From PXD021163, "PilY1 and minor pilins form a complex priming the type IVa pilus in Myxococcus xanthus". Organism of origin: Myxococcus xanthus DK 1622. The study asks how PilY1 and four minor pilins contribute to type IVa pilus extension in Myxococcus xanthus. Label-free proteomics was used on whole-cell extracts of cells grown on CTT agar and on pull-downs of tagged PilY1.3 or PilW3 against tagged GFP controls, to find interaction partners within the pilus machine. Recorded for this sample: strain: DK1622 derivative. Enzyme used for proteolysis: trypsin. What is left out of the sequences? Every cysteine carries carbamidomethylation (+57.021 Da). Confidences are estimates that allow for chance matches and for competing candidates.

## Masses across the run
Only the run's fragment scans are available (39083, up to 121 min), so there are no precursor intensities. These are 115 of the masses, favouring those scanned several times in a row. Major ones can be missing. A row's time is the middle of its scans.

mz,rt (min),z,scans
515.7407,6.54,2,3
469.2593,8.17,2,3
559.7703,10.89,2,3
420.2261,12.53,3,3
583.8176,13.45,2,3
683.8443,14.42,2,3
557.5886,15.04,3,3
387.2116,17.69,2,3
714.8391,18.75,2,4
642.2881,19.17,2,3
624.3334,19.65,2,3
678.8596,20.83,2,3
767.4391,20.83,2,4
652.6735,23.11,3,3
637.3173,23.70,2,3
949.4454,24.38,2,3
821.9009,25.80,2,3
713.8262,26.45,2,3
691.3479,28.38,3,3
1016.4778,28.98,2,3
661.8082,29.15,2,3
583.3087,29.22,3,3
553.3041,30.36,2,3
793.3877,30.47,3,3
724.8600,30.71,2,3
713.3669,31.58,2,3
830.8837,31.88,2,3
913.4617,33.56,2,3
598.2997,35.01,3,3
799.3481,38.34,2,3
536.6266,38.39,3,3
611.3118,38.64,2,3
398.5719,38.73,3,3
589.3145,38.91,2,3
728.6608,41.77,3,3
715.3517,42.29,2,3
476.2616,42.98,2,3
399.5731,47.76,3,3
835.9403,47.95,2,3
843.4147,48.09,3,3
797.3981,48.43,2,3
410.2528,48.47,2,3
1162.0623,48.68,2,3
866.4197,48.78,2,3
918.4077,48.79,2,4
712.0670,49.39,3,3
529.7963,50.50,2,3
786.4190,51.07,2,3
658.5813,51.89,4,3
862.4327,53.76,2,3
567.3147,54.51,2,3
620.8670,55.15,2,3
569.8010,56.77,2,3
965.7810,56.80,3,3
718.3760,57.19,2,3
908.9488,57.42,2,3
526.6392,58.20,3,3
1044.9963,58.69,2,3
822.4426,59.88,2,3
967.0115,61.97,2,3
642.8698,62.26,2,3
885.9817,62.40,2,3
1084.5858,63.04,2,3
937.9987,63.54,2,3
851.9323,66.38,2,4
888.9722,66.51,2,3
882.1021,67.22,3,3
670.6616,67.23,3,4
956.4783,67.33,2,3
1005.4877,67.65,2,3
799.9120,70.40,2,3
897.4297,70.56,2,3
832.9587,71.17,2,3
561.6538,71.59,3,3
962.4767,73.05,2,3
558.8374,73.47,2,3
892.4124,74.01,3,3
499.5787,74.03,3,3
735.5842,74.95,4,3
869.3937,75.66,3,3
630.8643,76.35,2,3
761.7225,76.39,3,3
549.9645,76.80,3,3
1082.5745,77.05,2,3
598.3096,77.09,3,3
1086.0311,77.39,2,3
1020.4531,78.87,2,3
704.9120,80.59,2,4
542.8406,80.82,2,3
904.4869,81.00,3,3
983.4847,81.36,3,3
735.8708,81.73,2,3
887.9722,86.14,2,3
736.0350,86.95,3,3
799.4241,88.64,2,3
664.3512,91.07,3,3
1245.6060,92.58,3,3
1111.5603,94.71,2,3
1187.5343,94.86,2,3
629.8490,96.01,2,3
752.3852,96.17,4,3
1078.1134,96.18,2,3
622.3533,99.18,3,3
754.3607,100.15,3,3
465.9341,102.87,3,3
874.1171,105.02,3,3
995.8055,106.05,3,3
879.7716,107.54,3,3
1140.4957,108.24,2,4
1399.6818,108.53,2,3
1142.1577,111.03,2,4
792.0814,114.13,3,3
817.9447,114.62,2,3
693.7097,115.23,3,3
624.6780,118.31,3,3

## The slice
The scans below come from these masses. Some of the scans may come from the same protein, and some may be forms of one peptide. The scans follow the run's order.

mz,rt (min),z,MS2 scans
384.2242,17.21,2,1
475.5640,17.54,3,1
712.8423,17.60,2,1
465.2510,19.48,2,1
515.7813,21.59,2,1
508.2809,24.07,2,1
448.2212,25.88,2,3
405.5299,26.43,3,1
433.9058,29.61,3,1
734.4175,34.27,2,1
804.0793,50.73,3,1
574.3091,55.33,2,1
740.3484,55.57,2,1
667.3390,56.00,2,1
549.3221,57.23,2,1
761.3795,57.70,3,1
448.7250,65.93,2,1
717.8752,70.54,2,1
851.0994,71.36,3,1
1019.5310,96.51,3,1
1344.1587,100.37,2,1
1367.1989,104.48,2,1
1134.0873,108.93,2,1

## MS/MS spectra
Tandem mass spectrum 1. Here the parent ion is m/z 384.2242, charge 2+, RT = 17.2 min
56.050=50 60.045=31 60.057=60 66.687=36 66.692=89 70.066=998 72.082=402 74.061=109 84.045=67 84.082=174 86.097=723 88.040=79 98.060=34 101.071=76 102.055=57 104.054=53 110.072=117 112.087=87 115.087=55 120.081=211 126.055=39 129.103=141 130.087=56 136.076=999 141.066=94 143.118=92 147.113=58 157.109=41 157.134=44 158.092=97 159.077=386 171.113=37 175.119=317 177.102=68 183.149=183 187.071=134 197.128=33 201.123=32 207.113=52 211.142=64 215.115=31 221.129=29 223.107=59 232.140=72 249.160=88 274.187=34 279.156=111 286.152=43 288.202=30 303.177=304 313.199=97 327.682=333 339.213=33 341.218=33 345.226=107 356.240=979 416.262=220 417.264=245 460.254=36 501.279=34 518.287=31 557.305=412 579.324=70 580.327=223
Likeliest peptide: LPPDAVR (prob. 0.99)
Source protein: 3-phosphoshikimate 1-carboxyvinyltransferase (MXAN_3520, Q1D6K9)
Peak identities:
70.066  imm P
86.097  imm L/I
557.305  y5
72.082  imm V
327.682  y6++
175.119  y1
183.149  a2
279.156  y5++
345.226  y3
158.092  y1-NH3
112.087  imm R-NH3
88.040  imm D
211.142  b2
157.109  y1-H2O
460.254  y4
274.187  y2

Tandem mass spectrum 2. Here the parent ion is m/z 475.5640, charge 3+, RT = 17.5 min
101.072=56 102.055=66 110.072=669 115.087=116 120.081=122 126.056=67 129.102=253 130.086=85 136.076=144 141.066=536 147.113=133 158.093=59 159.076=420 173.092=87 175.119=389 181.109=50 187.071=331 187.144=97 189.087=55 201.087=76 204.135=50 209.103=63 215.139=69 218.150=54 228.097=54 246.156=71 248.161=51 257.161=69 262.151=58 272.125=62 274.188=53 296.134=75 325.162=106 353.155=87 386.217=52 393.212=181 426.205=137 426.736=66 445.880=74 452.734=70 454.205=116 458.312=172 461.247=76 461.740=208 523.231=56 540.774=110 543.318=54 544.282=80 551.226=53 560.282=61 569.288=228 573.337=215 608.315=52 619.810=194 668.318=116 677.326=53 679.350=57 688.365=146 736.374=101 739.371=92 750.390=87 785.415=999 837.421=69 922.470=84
Likeliest peptide: ADTGSAHPDDAIVR (prob. 0.99)
Source protein: 3-phosphoshikimate 1-carboxyvinyltransferase (MXAN_3520, Q1D6K9)
Peak identities:
785.415  y7
110.072  imm H
159.076  a2
175.119  y1
187.071  b2
569.288  y11++
573.337  y5
461.740  y8++
619.810  y12++
393.212  y7++
458.312  y4
688.365  y6
668.318  y13-H2O++
540.774  y10++
353.155  internal-GSAH
922.470  y8
296.134  internal-SAH
452.734  y8-H2O++
257.161  y2-NH3
209.103  internal-AH
560.282  y11-H2O++
158.093  y1-NH3
677.326  y13++
274.188  y2
181.109  internal-AH-CO

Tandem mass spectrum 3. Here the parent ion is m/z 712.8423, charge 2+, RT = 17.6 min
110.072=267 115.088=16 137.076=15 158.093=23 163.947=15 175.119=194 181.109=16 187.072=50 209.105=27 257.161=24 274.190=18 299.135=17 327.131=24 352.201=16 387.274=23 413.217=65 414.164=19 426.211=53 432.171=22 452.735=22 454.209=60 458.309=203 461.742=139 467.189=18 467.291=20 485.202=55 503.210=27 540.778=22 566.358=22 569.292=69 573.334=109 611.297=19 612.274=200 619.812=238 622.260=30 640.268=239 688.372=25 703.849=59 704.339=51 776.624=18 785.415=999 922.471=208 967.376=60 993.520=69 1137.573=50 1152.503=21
The same neutral mass as scan 2, in a different charge state and at about the same time. Shared peaks include scan 2's y5, y6, y7, y8, y8++, y10++, y11++ and y12++.
Likeliest peptide: ADTGSAHPDDAIVR (prob. 0.99)
Source protein: 3-phosphoshikimate 1-carboxyvinyltransferase (MXAN_3520, Q1D6K9)
Peak identities:
785.415  y7
110.072  imm H
640.268  b7
619.812  y12++
922.471  y8
458.309  y4
612.274  a7
175.119  y1
461.742  y8++
573.334  y5
569.292  y11++
993.520  y9
967.376  b10
703.849  precursor-H2O++
485.202  b6-H2O
704.339  precursor-NH3++
187.072  b2
1137.573  y11
622.260  b7-H2O
209.105  internal-AH
503.210  b6
688.372  y6
257.161  y2-NH3
327.131  b4-H2O
158.093  y1-NH3
387.274  y3
540.778  y10++
452.735  y8-H2O++
432.171  b5
611.297  y12-NH3++
414.164  b5-H2O
274.190  y2
181.109  internal-AH-CO

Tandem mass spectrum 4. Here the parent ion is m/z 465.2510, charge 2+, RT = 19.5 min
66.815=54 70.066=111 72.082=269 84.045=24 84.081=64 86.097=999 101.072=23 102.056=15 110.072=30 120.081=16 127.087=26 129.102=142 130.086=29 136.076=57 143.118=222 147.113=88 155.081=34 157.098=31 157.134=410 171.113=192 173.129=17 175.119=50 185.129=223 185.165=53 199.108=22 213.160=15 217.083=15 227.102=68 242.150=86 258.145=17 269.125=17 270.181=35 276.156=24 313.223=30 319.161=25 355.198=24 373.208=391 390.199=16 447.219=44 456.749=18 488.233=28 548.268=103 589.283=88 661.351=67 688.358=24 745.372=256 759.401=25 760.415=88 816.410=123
Likeliest peptide: LAGVTDPEK (prob. 0.99)
Source protein: GMP synthase [glutamine-hydrolyzing] (guaA, Q1D5W6)
Peak identities:
86.097  imm L/I
157.134  a2
373.208  y3
72.082  imm V
745.372  y7
185.129  b2
129.102  y1-H2O
816.410  y8
70.066  imm P
589.283  y5
147.113  y1
242.150  b3
227.102  internal-PE
84.081  imm K-NH3
157.098  internal-GV
130.086  y1-NH3
488.233  y4
84.045  imm E-H2O
688.358  y6
276.156  y2
355.198  y3-H2O
199.108  internal-PE-CO
258.145  y2-H2O
217.083  internal-TD
102.056  imm E

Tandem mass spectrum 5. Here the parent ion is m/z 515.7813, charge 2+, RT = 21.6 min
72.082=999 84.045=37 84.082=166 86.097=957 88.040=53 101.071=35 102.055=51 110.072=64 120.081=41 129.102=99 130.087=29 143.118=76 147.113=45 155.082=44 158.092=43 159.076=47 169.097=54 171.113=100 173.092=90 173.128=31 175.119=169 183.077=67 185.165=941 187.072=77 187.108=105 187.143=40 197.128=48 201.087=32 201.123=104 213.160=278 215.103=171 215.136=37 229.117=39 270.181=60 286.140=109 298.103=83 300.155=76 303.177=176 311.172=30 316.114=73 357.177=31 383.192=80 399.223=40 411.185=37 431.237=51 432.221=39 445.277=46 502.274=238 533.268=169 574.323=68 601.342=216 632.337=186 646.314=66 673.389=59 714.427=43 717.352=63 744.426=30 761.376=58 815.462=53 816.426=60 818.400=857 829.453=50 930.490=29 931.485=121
Likeliest peptide: VLGEVTEQR (prob. 0.99)
Source protein: GMP synthase [glutamine-hydrolyzing] (guaA, Q1D5W6)
Peak identities:
72.082  imm V
86.097  imm L/I
185.165  a2
818.400  y7
213.160  b2
632.337  y5
303.177  y2
533.268  y4
175.119  y1
931.485  y8
201.123  internal-VT
171.113  internal-LG
187.072  internal-GE
143.118  internal-LG-CO
300.155  internal-LGE
270.181  b3
761.376  y6
102.055  imm E
159.076  internal-GE-CO
158.092  y1-NH3
399.223  b4
229.117  internal-EV
432.221  y3
84.045  imm E-H2O
101.071  imm Q
173.128  internal-VT-CO
Apparently also in the isolation window: VDAAVEAQVK/2 at m/z 515.28, with y1 147.113, b2 215.103, b3 286.140, b4 357.177, y4 445.277, y5 574.323, y6 673.389, y7 744.426, y8 815.462, y9 930.490

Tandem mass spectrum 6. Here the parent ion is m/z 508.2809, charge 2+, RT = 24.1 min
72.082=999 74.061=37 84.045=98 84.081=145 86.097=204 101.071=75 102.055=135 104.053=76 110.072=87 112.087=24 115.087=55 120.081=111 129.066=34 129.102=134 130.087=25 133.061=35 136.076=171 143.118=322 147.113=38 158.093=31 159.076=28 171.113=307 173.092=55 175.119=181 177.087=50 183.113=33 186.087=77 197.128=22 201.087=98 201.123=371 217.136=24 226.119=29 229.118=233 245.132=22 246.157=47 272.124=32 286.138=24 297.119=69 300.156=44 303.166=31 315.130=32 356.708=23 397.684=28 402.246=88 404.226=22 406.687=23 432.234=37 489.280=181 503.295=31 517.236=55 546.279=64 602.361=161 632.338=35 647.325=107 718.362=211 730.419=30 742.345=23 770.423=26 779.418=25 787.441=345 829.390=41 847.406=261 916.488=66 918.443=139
Likeliest peptide: VEGQLSGGLR (prob. 0.99)
Source protein: 3-phosphoshikimate 1-carboxyvinyltransferase (MXAN_3520, Q1D6K9)
Peak identities:
72.082  imm V
201.123  a2
787.441  y8
229.118  b2
86.097  imm L/I
175.119  y1
489.280  y5
602.361  y6
102.055  imm E
84.045  imm E-H2O
402.246  y4
186.087  internal-GQ
101.071  imm Q
297.119  internal-EGQ-H2O
916.488  y9
315.130  internal-EGQ
158.093  y1-NH3
730.419  y7
286.138  b3
112.087  imm R-NH3
356.708  y7-H2O++
Apparently also in the isolation window: VAEATNWAR/2 at m/z 509.26, with b2 171.113, y2 246.157, b3 300.156, y3 432.234, y4 546.279, y5 647.325, y6 718.362, y7 847.406, y8 918.443

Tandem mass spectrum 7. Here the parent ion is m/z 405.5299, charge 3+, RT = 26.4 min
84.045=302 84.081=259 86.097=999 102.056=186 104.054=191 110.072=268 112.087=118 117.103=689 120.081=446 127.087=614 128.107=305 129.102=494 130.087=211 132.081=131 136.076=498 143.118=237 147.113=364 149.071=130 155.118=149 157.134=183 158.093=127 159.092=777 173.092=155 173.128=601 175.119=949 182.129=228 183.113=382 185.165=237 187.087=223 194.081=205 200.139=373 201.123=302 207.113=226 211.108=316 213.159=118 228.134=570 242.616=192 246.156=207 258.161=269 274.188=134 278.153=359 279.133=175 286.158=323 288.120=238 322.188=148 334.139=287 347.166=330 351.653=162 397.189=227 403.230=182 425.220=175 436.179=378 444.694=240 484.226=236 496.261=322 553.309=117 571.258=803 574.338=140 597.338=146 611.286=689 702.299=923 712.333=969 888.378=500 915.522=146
Likeliest peptide: VQVWMSHGDR (prob. 0.99)
Source protein: GMP synthase [glutamine-hydrolyzing] (guaA, Q1D5W6)
Peak identities:
175.119  y1
702.299  y6
571.258  y5
159.092  imm W
228.134  b2
888.378  y7
436.179  y7-NH3++
200.139  a2
347.166  y3
496.261  b4-NH3
211.108  b2-NH3
84.045  imm Q-NH3
110.072  imm H
444.694  y7++
484.226  y4
242.616  y4++
104.054  imm M
351.653  y6++
158.093  y1-NH3
112.087  imm R-NH3

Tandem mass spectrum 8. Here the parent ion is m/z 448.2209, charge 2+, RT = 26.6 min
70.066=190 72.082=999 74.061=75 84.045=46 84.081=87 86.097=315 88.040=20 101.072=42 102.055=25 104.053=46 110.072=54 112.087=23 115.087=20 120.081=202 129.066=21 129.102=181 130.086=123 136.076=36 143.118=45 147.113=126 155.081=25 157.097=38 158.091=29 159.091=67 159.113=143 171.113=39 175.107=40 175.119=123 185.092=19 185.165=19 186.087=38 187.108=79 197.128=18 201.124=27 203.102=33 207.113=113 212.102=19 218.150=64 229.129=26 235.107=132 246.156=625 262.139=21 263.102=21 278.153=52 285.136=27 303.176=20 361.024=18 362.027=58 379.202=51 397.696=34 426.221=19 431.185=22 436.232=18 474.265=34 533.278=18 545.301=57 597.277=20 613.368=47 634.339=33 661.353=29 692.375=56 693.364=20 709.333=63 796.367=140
Likeliest peptide: VSGSWTMK (prob. 0.99)
Source protein: GMP synthase [glutamine-hydrolyzing] (guaA, Q1D5W6)
Peak identities:
72.082  imm V
129.102  y1-H2O
159.113  a2
796.367  y7
147.113  y1
130.086  y1-NH3
84.081  imm K-NH3
187.108  b2
74.061  imm T
159.091  imm W
709.333  y6
278.153  y2
379.202  y3
104.053  imm M

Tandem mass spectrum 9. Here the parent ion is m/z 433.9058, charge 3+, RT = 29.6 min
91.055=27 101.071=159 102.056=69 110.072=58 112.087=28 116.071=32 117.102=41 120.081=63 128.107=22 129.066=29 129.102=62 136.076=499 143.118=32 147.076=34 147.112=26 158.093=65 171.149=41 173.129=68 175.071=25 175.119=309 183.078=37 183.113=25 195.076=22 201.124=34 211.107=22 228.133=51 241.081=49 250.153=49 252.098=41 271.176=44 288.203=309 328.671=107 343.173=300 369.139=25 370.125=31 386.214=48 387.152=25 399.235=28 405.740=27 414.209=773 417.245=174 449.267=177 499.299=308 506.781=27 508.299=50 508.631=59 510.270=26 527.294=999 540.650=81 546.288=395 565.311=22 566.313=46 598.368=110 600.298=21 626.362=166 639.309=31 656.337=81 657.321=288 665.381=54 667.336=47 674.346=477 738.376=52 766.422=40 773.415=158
Likeliest peptide: RADAIVQEEIR (prob. 0.99)
Source protein: GMP synthase [glutamine-hydrolyzing] (guaA, Q1D5W6)
Peak identities:
527.294  b5
414.209  b4
674.346  y5
546.288  y4
175.119  y1
288.203  y2
499.299  a5
343.173  b3
657.321  y5-NH3
417.245  y3
626.362  b6
101.071  imm Q
773.415  y6
598.368  a6
328.671  y5-H2O++
656.337  y5-H2O
102.056  imm E
158.093  y1-NH3
228.133  internal-VQ
386.214  a4
271.176  y2-NH3
399.235  y3-H2O
112.087  imm R-NH3
510.270  b5-NH3
387.152  internal-QEE
369.139  internal-QEE-H2O

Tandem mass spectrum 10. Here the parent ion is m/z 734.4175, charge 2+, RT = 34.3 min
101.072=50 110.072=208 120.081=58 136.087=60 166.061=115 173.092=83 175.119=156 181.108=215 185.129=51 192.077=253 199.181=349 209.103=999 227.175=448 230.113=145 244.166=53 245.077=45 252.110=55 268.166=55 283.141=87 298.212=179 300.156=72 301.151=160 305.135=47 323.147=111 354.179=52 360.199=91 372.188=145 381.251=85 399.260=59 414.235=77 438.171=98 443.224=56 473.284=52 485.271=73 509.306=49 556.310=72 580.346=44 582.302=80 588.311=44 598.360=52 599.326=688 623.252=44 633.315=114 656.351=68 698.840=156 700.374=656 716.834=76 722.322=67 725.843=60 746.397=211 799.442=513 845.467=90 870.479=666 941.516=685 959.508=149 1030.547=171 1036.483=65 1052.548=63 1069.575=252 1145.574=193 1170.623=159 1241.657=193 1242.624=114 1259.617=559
Likeliest peptide: ILATQAAVTPGAQAR (prob. 0.99)
Source protein: 3-phosphoshikimate 1-carboxyvinyltransferase (MXAN_3520, Q1D6K9)
Peak identities:
599.326  y6
941.516  y10
870.479  y9
700.374  y7
799.442  y8
227.175  b2
199.181  a2
1069.575  y11
1241.657  y13
298.212  b3
301.151  internal-ATQ
1170.623  y12
175.119  y1
230.113  internal-TQ
372.188  internal-ATQA
283.141  internal-ATQ-H2O
381.251  b4-H2O
173.092  internal-AT
582.302  y6-NH3
414.235  internal-LATQ
1052.548  y11-NH3
399.260  b4
598.360  b6
354.179  internal-PGAQ
185.129  internal-LA
101.072  imm Q
509.306  b5-H2O
580.346  b6-H2O

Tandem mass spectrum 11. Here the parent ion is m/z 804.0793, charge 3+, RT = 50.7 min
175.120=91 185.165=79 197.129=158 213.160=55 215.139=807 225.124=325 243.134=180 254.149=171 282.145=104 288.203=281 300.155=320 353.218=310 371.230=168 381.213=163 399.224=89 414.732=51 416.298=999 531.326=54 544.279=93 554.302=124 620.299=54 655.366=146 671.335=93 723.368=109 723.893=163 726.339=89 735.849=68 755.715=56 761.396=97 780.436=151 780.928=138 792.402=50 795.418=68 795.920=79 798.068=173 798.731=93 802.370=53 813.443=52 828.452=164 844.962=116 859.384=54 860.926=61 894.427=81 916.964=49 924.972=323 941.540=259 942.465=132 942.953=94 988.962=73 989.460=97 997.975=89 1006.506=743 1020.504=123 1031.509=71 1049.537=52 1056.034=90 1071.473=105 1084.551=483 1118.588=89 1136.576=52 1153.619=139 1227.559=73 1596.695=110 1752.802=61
Likeliest peptide: ELGVYCEIHRPDLPAEDIRK (prob. 0.99)
Source protein: GMP synthase [glutamine-hydrolyzing] (guaA, Q1D5W6)
Peak identities:
416.298  y3
215.139  a2
1006.506  y16++
1084.551  y18++
225.124  b2-H2O
924.972  y15++
300.155  b3
941.540  y8
243.134  b2
798.068  precursor-H2O+++
371.230  a4
828.452  y7
723.893  y12++
381.213  b4-H2O
780.436  y13++
655.366  y11++
1153.619  y10
844.962  y14++
723.368  y18+++
282.145  b3-H2O
989.460  b17-NH3++
544.279  b5-H2O
1056.034  y17++
726.339  b12-H2O++
997.975  b17++
399.224  b4
988.962  b17-H2O++
531.326  y4
620.299  b10-H2O++
414.732  y7++

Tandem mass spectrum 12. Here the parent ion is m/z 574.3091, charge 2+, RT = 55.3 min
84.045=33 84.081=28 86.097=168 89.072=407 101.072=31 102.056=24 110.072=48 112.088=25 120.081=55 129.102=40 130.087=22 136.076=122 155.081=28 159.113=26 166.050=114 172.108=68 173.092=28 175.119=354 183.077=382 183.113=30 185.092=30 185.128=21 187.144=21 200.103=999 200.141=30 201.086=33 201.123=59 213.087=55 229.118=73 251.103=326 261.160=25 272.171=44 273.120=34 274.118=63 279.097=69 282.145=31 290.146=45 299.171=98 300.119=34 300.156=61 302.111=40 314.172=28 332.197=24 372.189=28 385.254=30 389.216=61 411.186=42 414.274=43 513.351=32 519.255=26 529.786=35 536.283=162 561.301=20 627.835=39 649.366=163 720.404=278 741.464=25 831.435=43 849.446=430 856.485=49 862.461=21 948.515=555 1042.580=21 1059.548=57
Likeliest peptide: AQVEALFVDR (prob. 0.99)
Source protein: GMP synthase [glutamine-hydrolyzing] (guaA, Q1D5W6)
Peak identities:
200.103  b2
948.515  y8
849.446  y7
183.077  b2-NH3
175.119  y1
720.404  y6
86.097  imm L/I
649.366  y5
536.283  y4
299.171  b3
229.118  internal-VE
172.108  a2
389.216  y3
300.156  internal-VEA
201.123  internal-VE-CO
1059.548  y9-NH3
120.081  imm F
290.146  y2
831.435  y7-H2O
411.186  b4-NH3
529.786  y9-H2O++
273.120  y2-NH3
201.086  internal-EA
84.045  imm E-H2O
101.072  imm Q
282.145  b3-NH3
173.092  internal-EA-CO
372.189  y3-NH3
314.172  internal-EAL
519.255  y4-NH3
261.160  internal-LF
112.088  imm R-NH3
332.197  internal-ALF
102.056  imm E
185.128  internal-AL
Apparently also in the isolation window: DYADPDSVDDIKLPR/3 at m/z 573.61, with y2 272.171, b2 279.097, y3 385.254, y4 513.351, y6 741.464, y7 856.485

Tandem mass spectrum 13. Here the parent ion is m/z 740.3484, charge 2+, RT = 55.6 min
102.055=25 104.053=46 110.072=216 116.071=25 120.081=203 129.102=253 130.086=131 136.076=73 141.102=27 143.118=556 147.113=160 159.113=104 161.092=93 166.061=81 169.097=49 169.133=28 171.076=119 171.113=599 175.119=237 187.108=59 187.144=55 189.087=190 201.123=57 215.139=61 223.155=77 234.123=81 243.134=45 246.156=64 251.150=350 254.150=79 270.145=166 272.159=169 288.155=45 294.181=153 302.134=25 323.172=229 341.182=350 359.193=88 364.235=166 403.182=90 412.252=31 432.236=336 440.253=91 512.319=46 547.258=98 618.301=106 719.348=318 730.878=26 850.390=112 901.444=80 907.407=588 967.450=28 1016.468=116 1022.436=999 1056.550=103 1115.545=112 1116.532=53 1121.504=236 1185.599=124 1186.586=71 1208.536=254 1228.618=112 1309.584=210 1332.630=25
Likeliest peptide: AVTSVDGMTADWAR (prob. 0.99)
Source protein: GMP synthase [glutamine-hydrolyzing] (guaA, Q1D5W6)
Peak identities:
1022.436  y9
171.113  b2
907.407  y8
143.118  a2
341.182  b4-H2O
432.236  y3
719.348  y6
1208.536  y11
175.119  y1
1121.504  y10
1309.584  y12
189.087  internal-TS
272.159  b3
270.145  internal-VTS-H2O
171.076  internal-TS-H2O
850.390  y7
618.301  y5
159.113  internal-SV-CO
547.258  y4
161.092  internal-TS-CO
440.253  b5-H2O
403.182  internal-TSVD
359.193  b4
254.150  b3-H2O
246.156  y2
187.108  internal-SV
201.123  internal-VT
169.097  internal-SV-H2O
104.053  imm M
288.155  internal-VTS
302.134  internal-SVD

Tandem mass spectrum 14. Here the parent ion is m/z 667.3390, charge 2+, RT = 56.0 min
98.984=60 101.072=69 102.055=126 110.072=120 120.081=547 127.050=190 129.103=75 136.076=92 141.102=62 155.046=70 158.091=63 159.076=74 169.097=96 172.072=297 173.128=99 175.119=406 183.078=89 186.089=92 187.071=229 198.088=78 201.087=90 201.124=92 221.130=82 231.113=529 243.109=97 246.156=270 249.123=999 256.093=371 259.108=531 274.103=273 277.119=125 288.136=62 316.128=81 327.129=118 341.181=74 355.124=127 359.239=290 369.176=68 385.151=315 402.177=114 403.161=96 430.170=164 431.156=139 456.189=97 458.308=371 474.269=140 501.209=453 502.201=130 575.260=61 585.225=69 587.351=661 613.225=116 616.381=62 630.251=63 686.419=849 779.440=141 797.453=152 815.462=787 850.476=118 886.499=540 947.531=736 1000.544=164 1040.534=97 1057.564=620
Likeliest peptide: EFGNAEVEVLAR (prob. 0.99)
Source protein: GMP synthase [glutamine-hydrolyzing] (guaA, Q1D5W6)
Peak identities:
249.123  a2
686.419  y6
815.462  y7
587.351  y5
1057.564  y10
120.081  imm F
886.499  y8
259.108  b2-H2O
501.209  b5-H2O
175.119  y1
458.308  y4
172.072  internal-GN
359.239  y3
246.156  y2
1000.544  y9
430.170  b4-H2O
797.453  y7-H2O
431.156  b4-NH3
102.055  a1
277.119  b2
243.109  internal-GNA
1040.534  y10-NH3
186.089  internal-NA
201.087  internal-AE
183.078  internal-AE-H2O
316.128  b3-H2O
158.091  y1-NH3
630.251  b6-H2O
Apparently also in the isolation window: GESLPAYTLQVR/2 at m/z 667.36, with b2 187.071, b3 274.103, y5 616.381, y6 779.440, y7 850.476, y8 947.531

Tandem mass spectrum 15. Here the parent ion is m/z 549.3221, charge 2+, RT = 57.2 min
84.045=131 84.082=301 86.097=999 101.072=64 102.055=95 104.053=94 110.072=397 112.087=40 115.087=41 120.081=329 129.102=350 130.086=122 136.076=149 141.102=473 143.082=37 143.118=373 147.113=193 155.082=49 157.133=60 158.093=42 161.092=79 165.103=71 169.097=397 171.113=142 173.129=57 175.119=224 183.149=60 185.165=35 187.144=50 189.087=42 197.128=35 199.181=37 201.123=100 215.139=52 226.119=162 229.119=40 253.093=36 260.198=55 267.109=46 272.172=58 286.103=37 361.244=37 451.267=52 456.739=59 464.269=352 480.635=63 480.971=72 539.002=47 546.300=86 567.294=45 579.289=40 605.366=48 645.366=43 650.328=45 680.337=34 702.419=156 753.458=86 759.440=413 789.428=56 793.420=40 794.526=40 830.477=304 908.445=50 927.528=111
Likeliest peptide: AVPAGPPFTLK (prob. 0.99)
Source protein: 3-phosphoshikimate 1-carboxyvinyltransferase (MXAN_3520, Q1D6K9)
Peak identities:
86.097  imm L/I
141.102  internal-PA-CO
759.440  y7
169.097  internal-PA
143.118  a2
464.269  y9++
129.102  y1-H2O
120.081  imm F
830.477  y8
84.082  imm K-NH3
147.113  y1
226.119  internal-PAG
702.419  y6
171.113  b2
130.086  y1-NH3
927.528  y9
260.198  y2
215.139  internal-TL
187.144  internal-TL-CO
155.082  internal-GP
605.366  y5
567.294  internal-PAGPPF
361.244  y3
197.128  internal-VP

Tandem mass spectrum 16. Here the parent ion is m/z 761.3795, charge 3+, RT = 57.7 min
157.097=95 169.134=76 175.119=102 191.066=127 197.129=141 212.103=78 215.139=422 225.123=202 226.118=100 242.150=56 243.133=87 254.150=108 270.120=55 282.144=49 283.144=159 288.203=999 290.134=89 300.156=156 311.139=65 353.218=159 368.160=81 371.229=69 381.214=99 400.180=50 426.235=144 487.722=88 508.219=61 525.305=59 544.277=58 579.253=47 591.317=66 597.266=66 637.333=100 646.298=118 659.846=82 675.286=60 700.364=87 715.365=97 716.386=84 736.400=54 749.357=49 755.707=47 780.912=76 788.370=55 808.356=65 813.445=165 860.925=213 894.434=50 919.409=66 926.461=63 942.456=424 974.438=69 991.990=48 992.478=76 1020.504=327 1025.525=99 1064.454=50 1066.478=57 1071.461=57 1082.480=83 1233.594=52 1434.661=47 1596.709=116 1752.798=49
Compared with scan 11, the neutral mass is about 128.10 Da lighter. Recurring here: that scan's b2 and b3. Shifted by that mass, divided by the ion's charge: scan 11's y3 to 288.203 (y2 here), y7 to 700.364 (y6 here), y8 to 813.445 (y7 here), y10 to 1025.525 (y9 here), y11++ to 591.317 (y10++ here).
Likeliest peptide: ELGVYCEIHRPDLPAEDIR (prob. 0.99)
Source protein: GMP synthase [glutamine-hydrolyzing] (guaA, Q1D5W6)
Peak identities:
288.203  y2
942.456  y15++
215.139  a2
1020.504  y17++
860.925  y14++
225.123  b2-H2O
813.445  y7
300.156  b3
175.119  y1
381.214  b4-H2O
1025.525  y9
157.097  internal-GV
243.133  b2
700.364  y6
716.386  y12++
659.846  y11++
780.912  y13++
591.317  y10++
544.277  b5-H2O
282.144  b3-H2O
991.990  y16++
755.707  precursor-NH3+++

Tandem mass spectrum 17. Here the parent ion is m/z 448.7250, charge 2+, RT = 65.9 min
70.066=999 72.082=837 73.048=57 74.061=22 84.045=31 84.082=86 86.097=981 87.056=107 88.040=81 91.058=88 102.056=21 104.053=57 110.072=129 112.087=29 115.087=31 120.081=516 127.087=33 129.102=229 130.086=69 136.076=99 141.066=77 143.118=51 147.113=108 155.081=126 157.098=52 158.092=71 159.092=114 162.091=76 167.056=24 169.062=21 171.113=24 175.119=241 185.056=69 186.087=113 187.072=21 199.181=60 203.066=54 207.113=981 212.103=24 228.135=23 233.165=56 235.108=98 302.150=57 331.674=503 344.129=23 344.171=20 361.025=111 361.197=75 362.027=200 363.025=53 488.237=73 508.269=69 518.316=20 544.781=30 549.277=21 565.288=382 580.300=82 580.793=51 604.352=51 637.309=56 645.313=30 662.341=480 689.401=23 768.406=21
Likeliest peptide: SFPGFWR (prob. 0.99)
Source protein: 3-phosphoshikimate 1-carboxyvinyltransferase (MXAN_3520, Q1D6K9)
Peak identities:
70.066  imm P
207.113  a2
120.081  imm F
331.674  y5++
662.341  y5
565.288  y4
175.119  y1
155.081  internal-PG
159.092  imm W
235.108  b2
361.197  y2
158.092  y1-NH3
508.269  y3
302.150  internal-FPG
127.087  internal-PG-CO
645.313  y5-NH3
112.087  imm R-NH3
344.171  y2-NH3

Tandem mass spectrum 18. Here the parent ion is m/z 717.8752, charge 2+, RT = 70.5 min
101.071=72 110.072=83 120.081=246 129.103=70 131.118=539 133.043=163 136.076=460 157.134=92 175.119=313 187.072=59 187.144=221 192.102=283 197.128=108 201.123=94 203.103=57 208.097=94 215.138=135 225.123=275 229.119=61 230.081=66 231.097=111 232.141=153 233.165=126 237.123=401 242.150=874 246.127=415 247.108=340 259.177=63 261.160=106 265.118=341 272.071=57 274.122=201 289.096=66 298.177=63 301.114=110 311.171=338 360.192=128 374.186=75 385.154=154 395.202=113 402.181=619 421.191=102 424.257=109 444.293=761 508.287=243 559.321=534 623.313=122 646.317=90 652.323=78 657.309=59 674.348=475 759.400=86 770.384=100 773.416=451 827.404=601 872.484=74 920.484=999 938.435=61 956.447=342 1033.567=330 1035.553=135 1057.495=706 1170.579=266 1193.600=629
Likeliest peptide: LQCIFVDN[Deamidated]GVLR (prob. 0.99)
Source protein: GMP synthase [glutamine-hydrolyzing] (guaA, Q1D5W6)
Peak identities:
920.484  y8
242.150  b2
444.293  y4
1193.600  y10
402.181  b3
559.321  y5
674.348  y6
773.416  y7
246.127  internal-CI-CO
1033.567  y9
175.119  y1
225.123  b2-NH3
120.081  imm F
508.287  y9-H2O++
274.122  internal-CI
133.043  imm C(cam)
385.154  b3-NH3
233.165  internal-IF-CO
261.160  internal-IF
421.191  internal-CIF
652.323  y11-H2O++
374.186  a3
101.071  imm Q
289.096  internal-QC

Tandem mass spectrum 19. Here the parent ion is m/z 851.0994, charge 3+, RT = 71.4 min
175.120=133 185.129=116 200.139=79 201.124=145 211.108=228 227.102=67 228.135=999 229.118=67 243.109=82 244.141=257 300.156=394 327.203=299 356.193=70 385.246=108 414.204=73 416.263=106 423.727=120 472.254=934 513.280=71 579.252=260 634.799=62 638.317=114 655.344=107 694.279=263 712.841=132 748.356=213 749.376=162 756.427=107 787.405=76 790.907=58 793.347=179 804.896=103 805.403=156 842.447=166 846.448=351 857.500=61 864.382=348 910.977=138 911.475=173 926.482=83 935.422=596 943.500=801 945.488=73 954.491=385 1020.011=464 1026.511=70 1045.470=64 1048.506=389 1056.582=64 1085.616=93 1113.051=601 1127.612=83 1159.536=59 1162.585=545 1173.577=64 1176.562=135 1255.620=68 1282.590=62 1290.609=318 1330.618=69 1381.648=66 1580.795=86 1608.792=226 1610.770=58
Against scan 7, the neutral mass is about 1336.71 Da heavier. The peaks in common include scan 7's b2 and y1. Moved by the same mass, divided by the ion's charge: scan 7's y4++ to 910.977 (y17++ here), y6++ to 1020.011 (y19++ here), y7++ to 1113.051 (y20++ here).
Likeliest peptide: VQVWMSHGDRVEALPPGFEAIGR (prob. 0.99)
Source protein: GMP synthase [glutamine-hydrolyzing] (guaA, Q1D5W6)
Peak identities:
228.135  b2
472.254  y9++
943.500  y9
1113.051  y20++
1162.585  y21++
1020.011  y19++
300.156  internal-VEA
954.491  y18++
846.448  y8
327.203  b3
211.108  b2-NH3
1608.792  b14
748.356  b13++
911.475  y17++ isotope
842.447  y16++
805.403  b14++ isotope
201.124  internal-VE-CO
910.977  y17++
175.120  y1
712.841  b12++
423.727  y8++
185.129  internal-AL
756.427  y14++
416.263  y4
804.896  b14++
1580.795  a14
926.482  y9-NH3
1127.612  y11
200.139  a2
945.488  y18-H2O++
513.280  b4
229.118  internal-VE
1056.582  y10

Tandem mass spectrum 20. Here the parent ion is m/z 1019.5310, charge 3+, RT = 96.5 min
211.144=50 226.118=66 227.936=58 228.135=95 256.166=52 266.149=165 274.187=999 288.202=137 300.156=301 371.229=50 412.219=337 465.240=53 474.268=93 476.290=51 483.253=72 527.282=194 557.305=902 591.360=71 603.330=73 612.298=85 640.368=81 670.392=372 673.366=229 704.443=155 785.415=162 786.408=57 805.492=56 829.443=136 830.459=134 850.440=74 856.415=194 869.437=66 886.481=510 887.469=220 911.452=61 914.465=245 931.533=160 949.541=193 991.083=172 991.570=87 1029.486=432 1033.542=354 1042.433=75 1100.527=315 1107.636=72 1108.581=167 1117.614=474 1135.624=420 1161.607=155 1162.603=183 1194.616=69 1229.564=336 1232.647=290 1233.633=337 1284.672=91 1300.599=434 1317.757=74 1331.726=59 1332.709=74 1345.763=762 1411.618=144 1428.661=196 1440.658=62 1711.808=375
Likeliest peptide: ALVLGHLTGSWPLPSVQAEADEDLPADVR (prob. 0.99)
Source protein: 3-phosphoshikimate 1-carboxyvinyltransferase (MXAN_3520, Q1D6K9)
Peak identities:
274.187  y2
557.305  y5
1345.763  b13
1117.614  b11-H2O
1300.599  y12
1029.486  y9
1135.624  b11
1711.808  y16
670.392  y6
412.219  internal-PSVQ
1229.564  y11
1100.527  y10
914.465  y8
1428.661  y13
856.415  y16++
949.541  b10
785.415  y7
931.533  b10-H2O
704.443  b7
228.135  internal-VQ
612.298  internal-PSVQAE
483.253  internal-PSVQA
1107.636  a11
591.360  b6
805.492  b8
211.144  internal-PL

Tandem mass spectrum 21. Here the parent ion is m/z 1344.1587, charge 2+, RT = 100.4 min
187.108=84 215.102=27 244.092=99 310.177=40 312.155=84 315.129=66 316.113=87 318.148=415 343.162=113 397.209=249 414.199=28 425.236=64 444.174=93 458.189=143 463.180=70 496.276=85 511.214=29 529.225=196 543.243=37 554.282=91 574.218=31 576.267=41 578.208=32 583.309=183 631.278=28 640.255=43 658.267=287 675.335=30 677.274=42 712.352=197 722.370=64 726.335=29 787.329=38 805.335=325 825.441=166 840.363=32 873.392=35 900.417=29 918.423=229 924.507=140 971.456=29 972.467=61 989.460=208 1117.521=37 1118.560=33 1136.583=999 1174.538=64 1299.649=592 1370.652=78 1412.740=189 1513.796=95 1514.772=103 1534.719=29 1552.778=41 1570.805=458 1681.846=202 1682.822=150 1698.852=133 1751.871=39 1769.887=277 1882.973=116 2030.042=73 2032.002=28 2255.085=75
Likeliest peptide: DVQDAEFLAQGTLYPDVIESVSYK (prob. 0.99)
Source protein: GMP synthase [glutamine-hydrolyzing] (guaA, Q1D5W6)
Peak identities:
1136.583  y10
1299.649  y11
1570.805  y14
805.335  b7
658.267  b6
1769.887  y16
397.209  y3
918.423  b8
989.460  b9
1681.846  y15-NH3
712.352  y6
529.225  b5
1412.740  y12
583.309  y5
825.441  y7
458.189  b4
924.507  y8
1698.852  y15
1882.973  y17
343.162  b3
244.092  internal-QD
1513.796  y13
444.174  internal-QDAE
554.282  internal-PDVIE
316.113  internal-DAE
496.276  y4
187.108  a2
312.155  internal-PDV
1370.652  b13-H2O
2030.042  y18
463.180  internal-DAEF
315.129  internal-QDA
1174.538  b11
640.255  b6-H2O
1552.778  y14-H2O
310.177  y2
1751.871  y16-H2O
787.329  b7-H2O
1117.521  b10
1118.560  y10-H2O
1534.719  b14-NH3
971.456  b9-H2O
511.214  b5-H2O
900.417  b8-H2O
414.199  internal-VQDA
215.102  b2

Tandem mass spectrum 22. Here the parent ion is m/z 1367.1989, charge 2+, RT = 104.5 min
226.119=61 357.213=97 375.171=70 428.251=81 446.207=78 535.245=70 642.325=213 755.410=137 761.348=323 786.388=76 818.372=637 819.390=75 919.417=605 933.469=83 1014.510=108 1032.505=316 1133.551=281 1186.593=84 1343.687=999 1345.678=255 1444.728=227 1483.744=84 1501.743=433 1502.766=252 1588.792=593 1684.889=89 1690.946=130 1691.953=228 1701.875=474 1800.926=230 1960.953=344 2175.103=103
Likeliest peptide: LAMTAATLCVLSGTPLTLTGPECVEK (prob. 0.99)
Source protein: 3-phosphoshikimate 1-carboxyvinyltransferase (MXAN_3520, Q1D6K9)
Peak identities:
1343.687  y12
818.372  y7
919.417  y8
1588.792  y15
1701.875  b17
1501.743  y14
1960.953  y18
761.348  y6
1032.505  b10
1133.551  y10
1800.926  y17
1444.728  y13
642.325  b7-H2O
755.410  b8-H2O
1014.510  b10-H2O
2175.103  y20
357.213  y3-H2O
1483.744  y14-H2O
933.469  b9
446.207  internal-ATLC
786.388  y15-NH3++
375.171  internal-TLC
535.245  y4

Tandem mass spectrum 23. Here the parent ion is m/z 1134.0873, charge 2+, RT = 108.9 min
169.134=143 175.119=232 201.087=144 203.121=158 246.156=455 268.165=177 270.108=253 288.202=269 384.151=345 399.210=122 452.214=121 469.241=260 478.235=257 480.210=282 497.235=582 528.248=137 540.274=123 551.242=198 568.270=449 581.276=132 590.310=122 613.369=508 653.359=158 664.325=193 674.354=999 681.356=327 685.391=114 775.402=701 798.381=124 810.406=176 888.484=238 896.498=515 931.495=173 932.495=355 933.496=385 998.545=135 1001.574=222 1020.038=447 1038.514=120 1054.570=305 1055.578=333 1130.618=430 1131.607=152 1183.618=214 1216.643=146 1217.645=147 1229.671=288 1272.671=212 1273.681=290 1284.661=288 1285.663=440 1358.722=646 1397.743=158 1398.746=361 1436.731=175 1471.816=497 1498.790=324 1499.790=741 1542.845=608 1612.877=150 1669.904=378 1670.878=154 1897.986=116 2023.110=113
Likeliest peptide: EALGPMGLTLTEGTPWPVELR (prob. 0.99)
Source protein: 3-phosphoshikimate 1-carboxyvinyltransferase (MXAN_3520, Q1D6K9)
Peak identities:
896.498  y7
613.369  y5
1285.663  y11 isotope
1055.578  y9 isotope
1498.790  y13
1054.570  y9
1284.661  y11
288.202  y2
175.119  y1
1183.618  y10
1397.743  y12
201.087  b2
581.276  b6-H2O

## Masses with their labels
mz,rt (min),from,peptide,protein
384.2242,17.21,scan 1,LPPDAVR,3-phosphoshikimate 1-carboxyvinyltransferase (Q1D6K9)
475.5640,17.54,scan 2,ADTGSAHPDDAIVR,3-phosphoshikimate 1-carboxyvinyltransferase (Q1D6K9)
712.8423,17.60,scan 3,ADTGSAHPDDAIVR,3-phosphoshikimate 1-carboxyvinyltransferase (Q1D6K9)
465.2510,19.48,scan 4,LAGVTDPEK,guaA
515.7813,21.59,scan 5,VLGEVTEQR,guaA
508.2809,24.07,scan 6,VEGQLSGGLR,3-phosphoshikimate 1-carboxyvinyltransferase (Q1D6K9)
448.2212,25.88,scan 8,VSGSWTMK,guaA
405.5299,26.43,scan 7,VQVWMSHGDR,guaA
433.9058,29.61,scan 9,RADAIVQEEIR,guaA
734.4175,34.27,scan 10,ILATQAAVTPGAQAR,3-phosphoshikimate 1-carboxyvinyltransferase (Q1D6K9)
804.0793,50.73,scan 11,ELGVYCEIHRPDLPAEDIRK,guaA
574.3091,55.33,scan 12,AQVEALFVDR,guaA
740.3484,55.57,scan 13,AVTSVDGMTADWAR,guaA
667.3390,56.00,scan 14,EFGNAEVEVLAR,guaA
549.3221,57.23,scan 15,AVPAGPPFTLK,3-phosphoshikimate 1-carboxyvinyltransferase (Q1D6K9)
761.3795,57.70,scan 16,ELGVYCEIHRPDLPAEDIR,guaA
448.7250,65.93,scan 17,SFPGFWR,3-phosphoshikimate 1-carboxyvinyltransferase (Q1D6K9)
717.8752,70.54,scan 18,LQCIFVDN[Deamidated]GVLR,guaA
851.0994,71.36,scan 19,VQVWMSHGDRVEALPPGFEAIGR,guaA
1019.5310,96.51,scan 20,ALVLGHLTGSWPLPSVQAEADEDLPADVR,3-phosphoshikimate 1-carboxyvinyltransferase (Q1D6K9)
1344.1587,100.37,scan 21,DVQDAEFLAQGTLYPDVIESVSYK,guaA
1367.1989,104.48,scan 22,LAMTAATLCVLSGTPLTLTGPECVEK,3-phosphoshikimate 1-carboxyvinyltransferase (Q1D6K9)
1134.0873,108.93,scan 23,EALGPMGLTLTEGTPWPVELR,3-phosphoshikimate 1-carboxyvinyltransferase (Q1D6K9)

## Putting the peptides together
- Scans 1, 2, 3, 6, 10, 15, 17, 20, 22 and 23: 9 peptides of 3-phosphoshikimate 1-carboxyvinyltransferase (MXAN_3520, Q1D6K9). These scans cover residues 33-61, 72-78, 91-105, 126-146, 260-273, 282-302 and 385-417 of its 430 residues.
- Scans 4, 5, 7, 8, 9, 11, 12, 13, 14, 16, 18, 19 and 21: 13 peptides of GMP synthase [glutamine-hydrolyzing] (guaA, Q1D5W6). These scans cover residues 27-46, 105-116, 129-151, 196-203, 248-259, 264-273, 291-299, 318-341, 404-412, 418-428 and 466-479 of its 517 residues.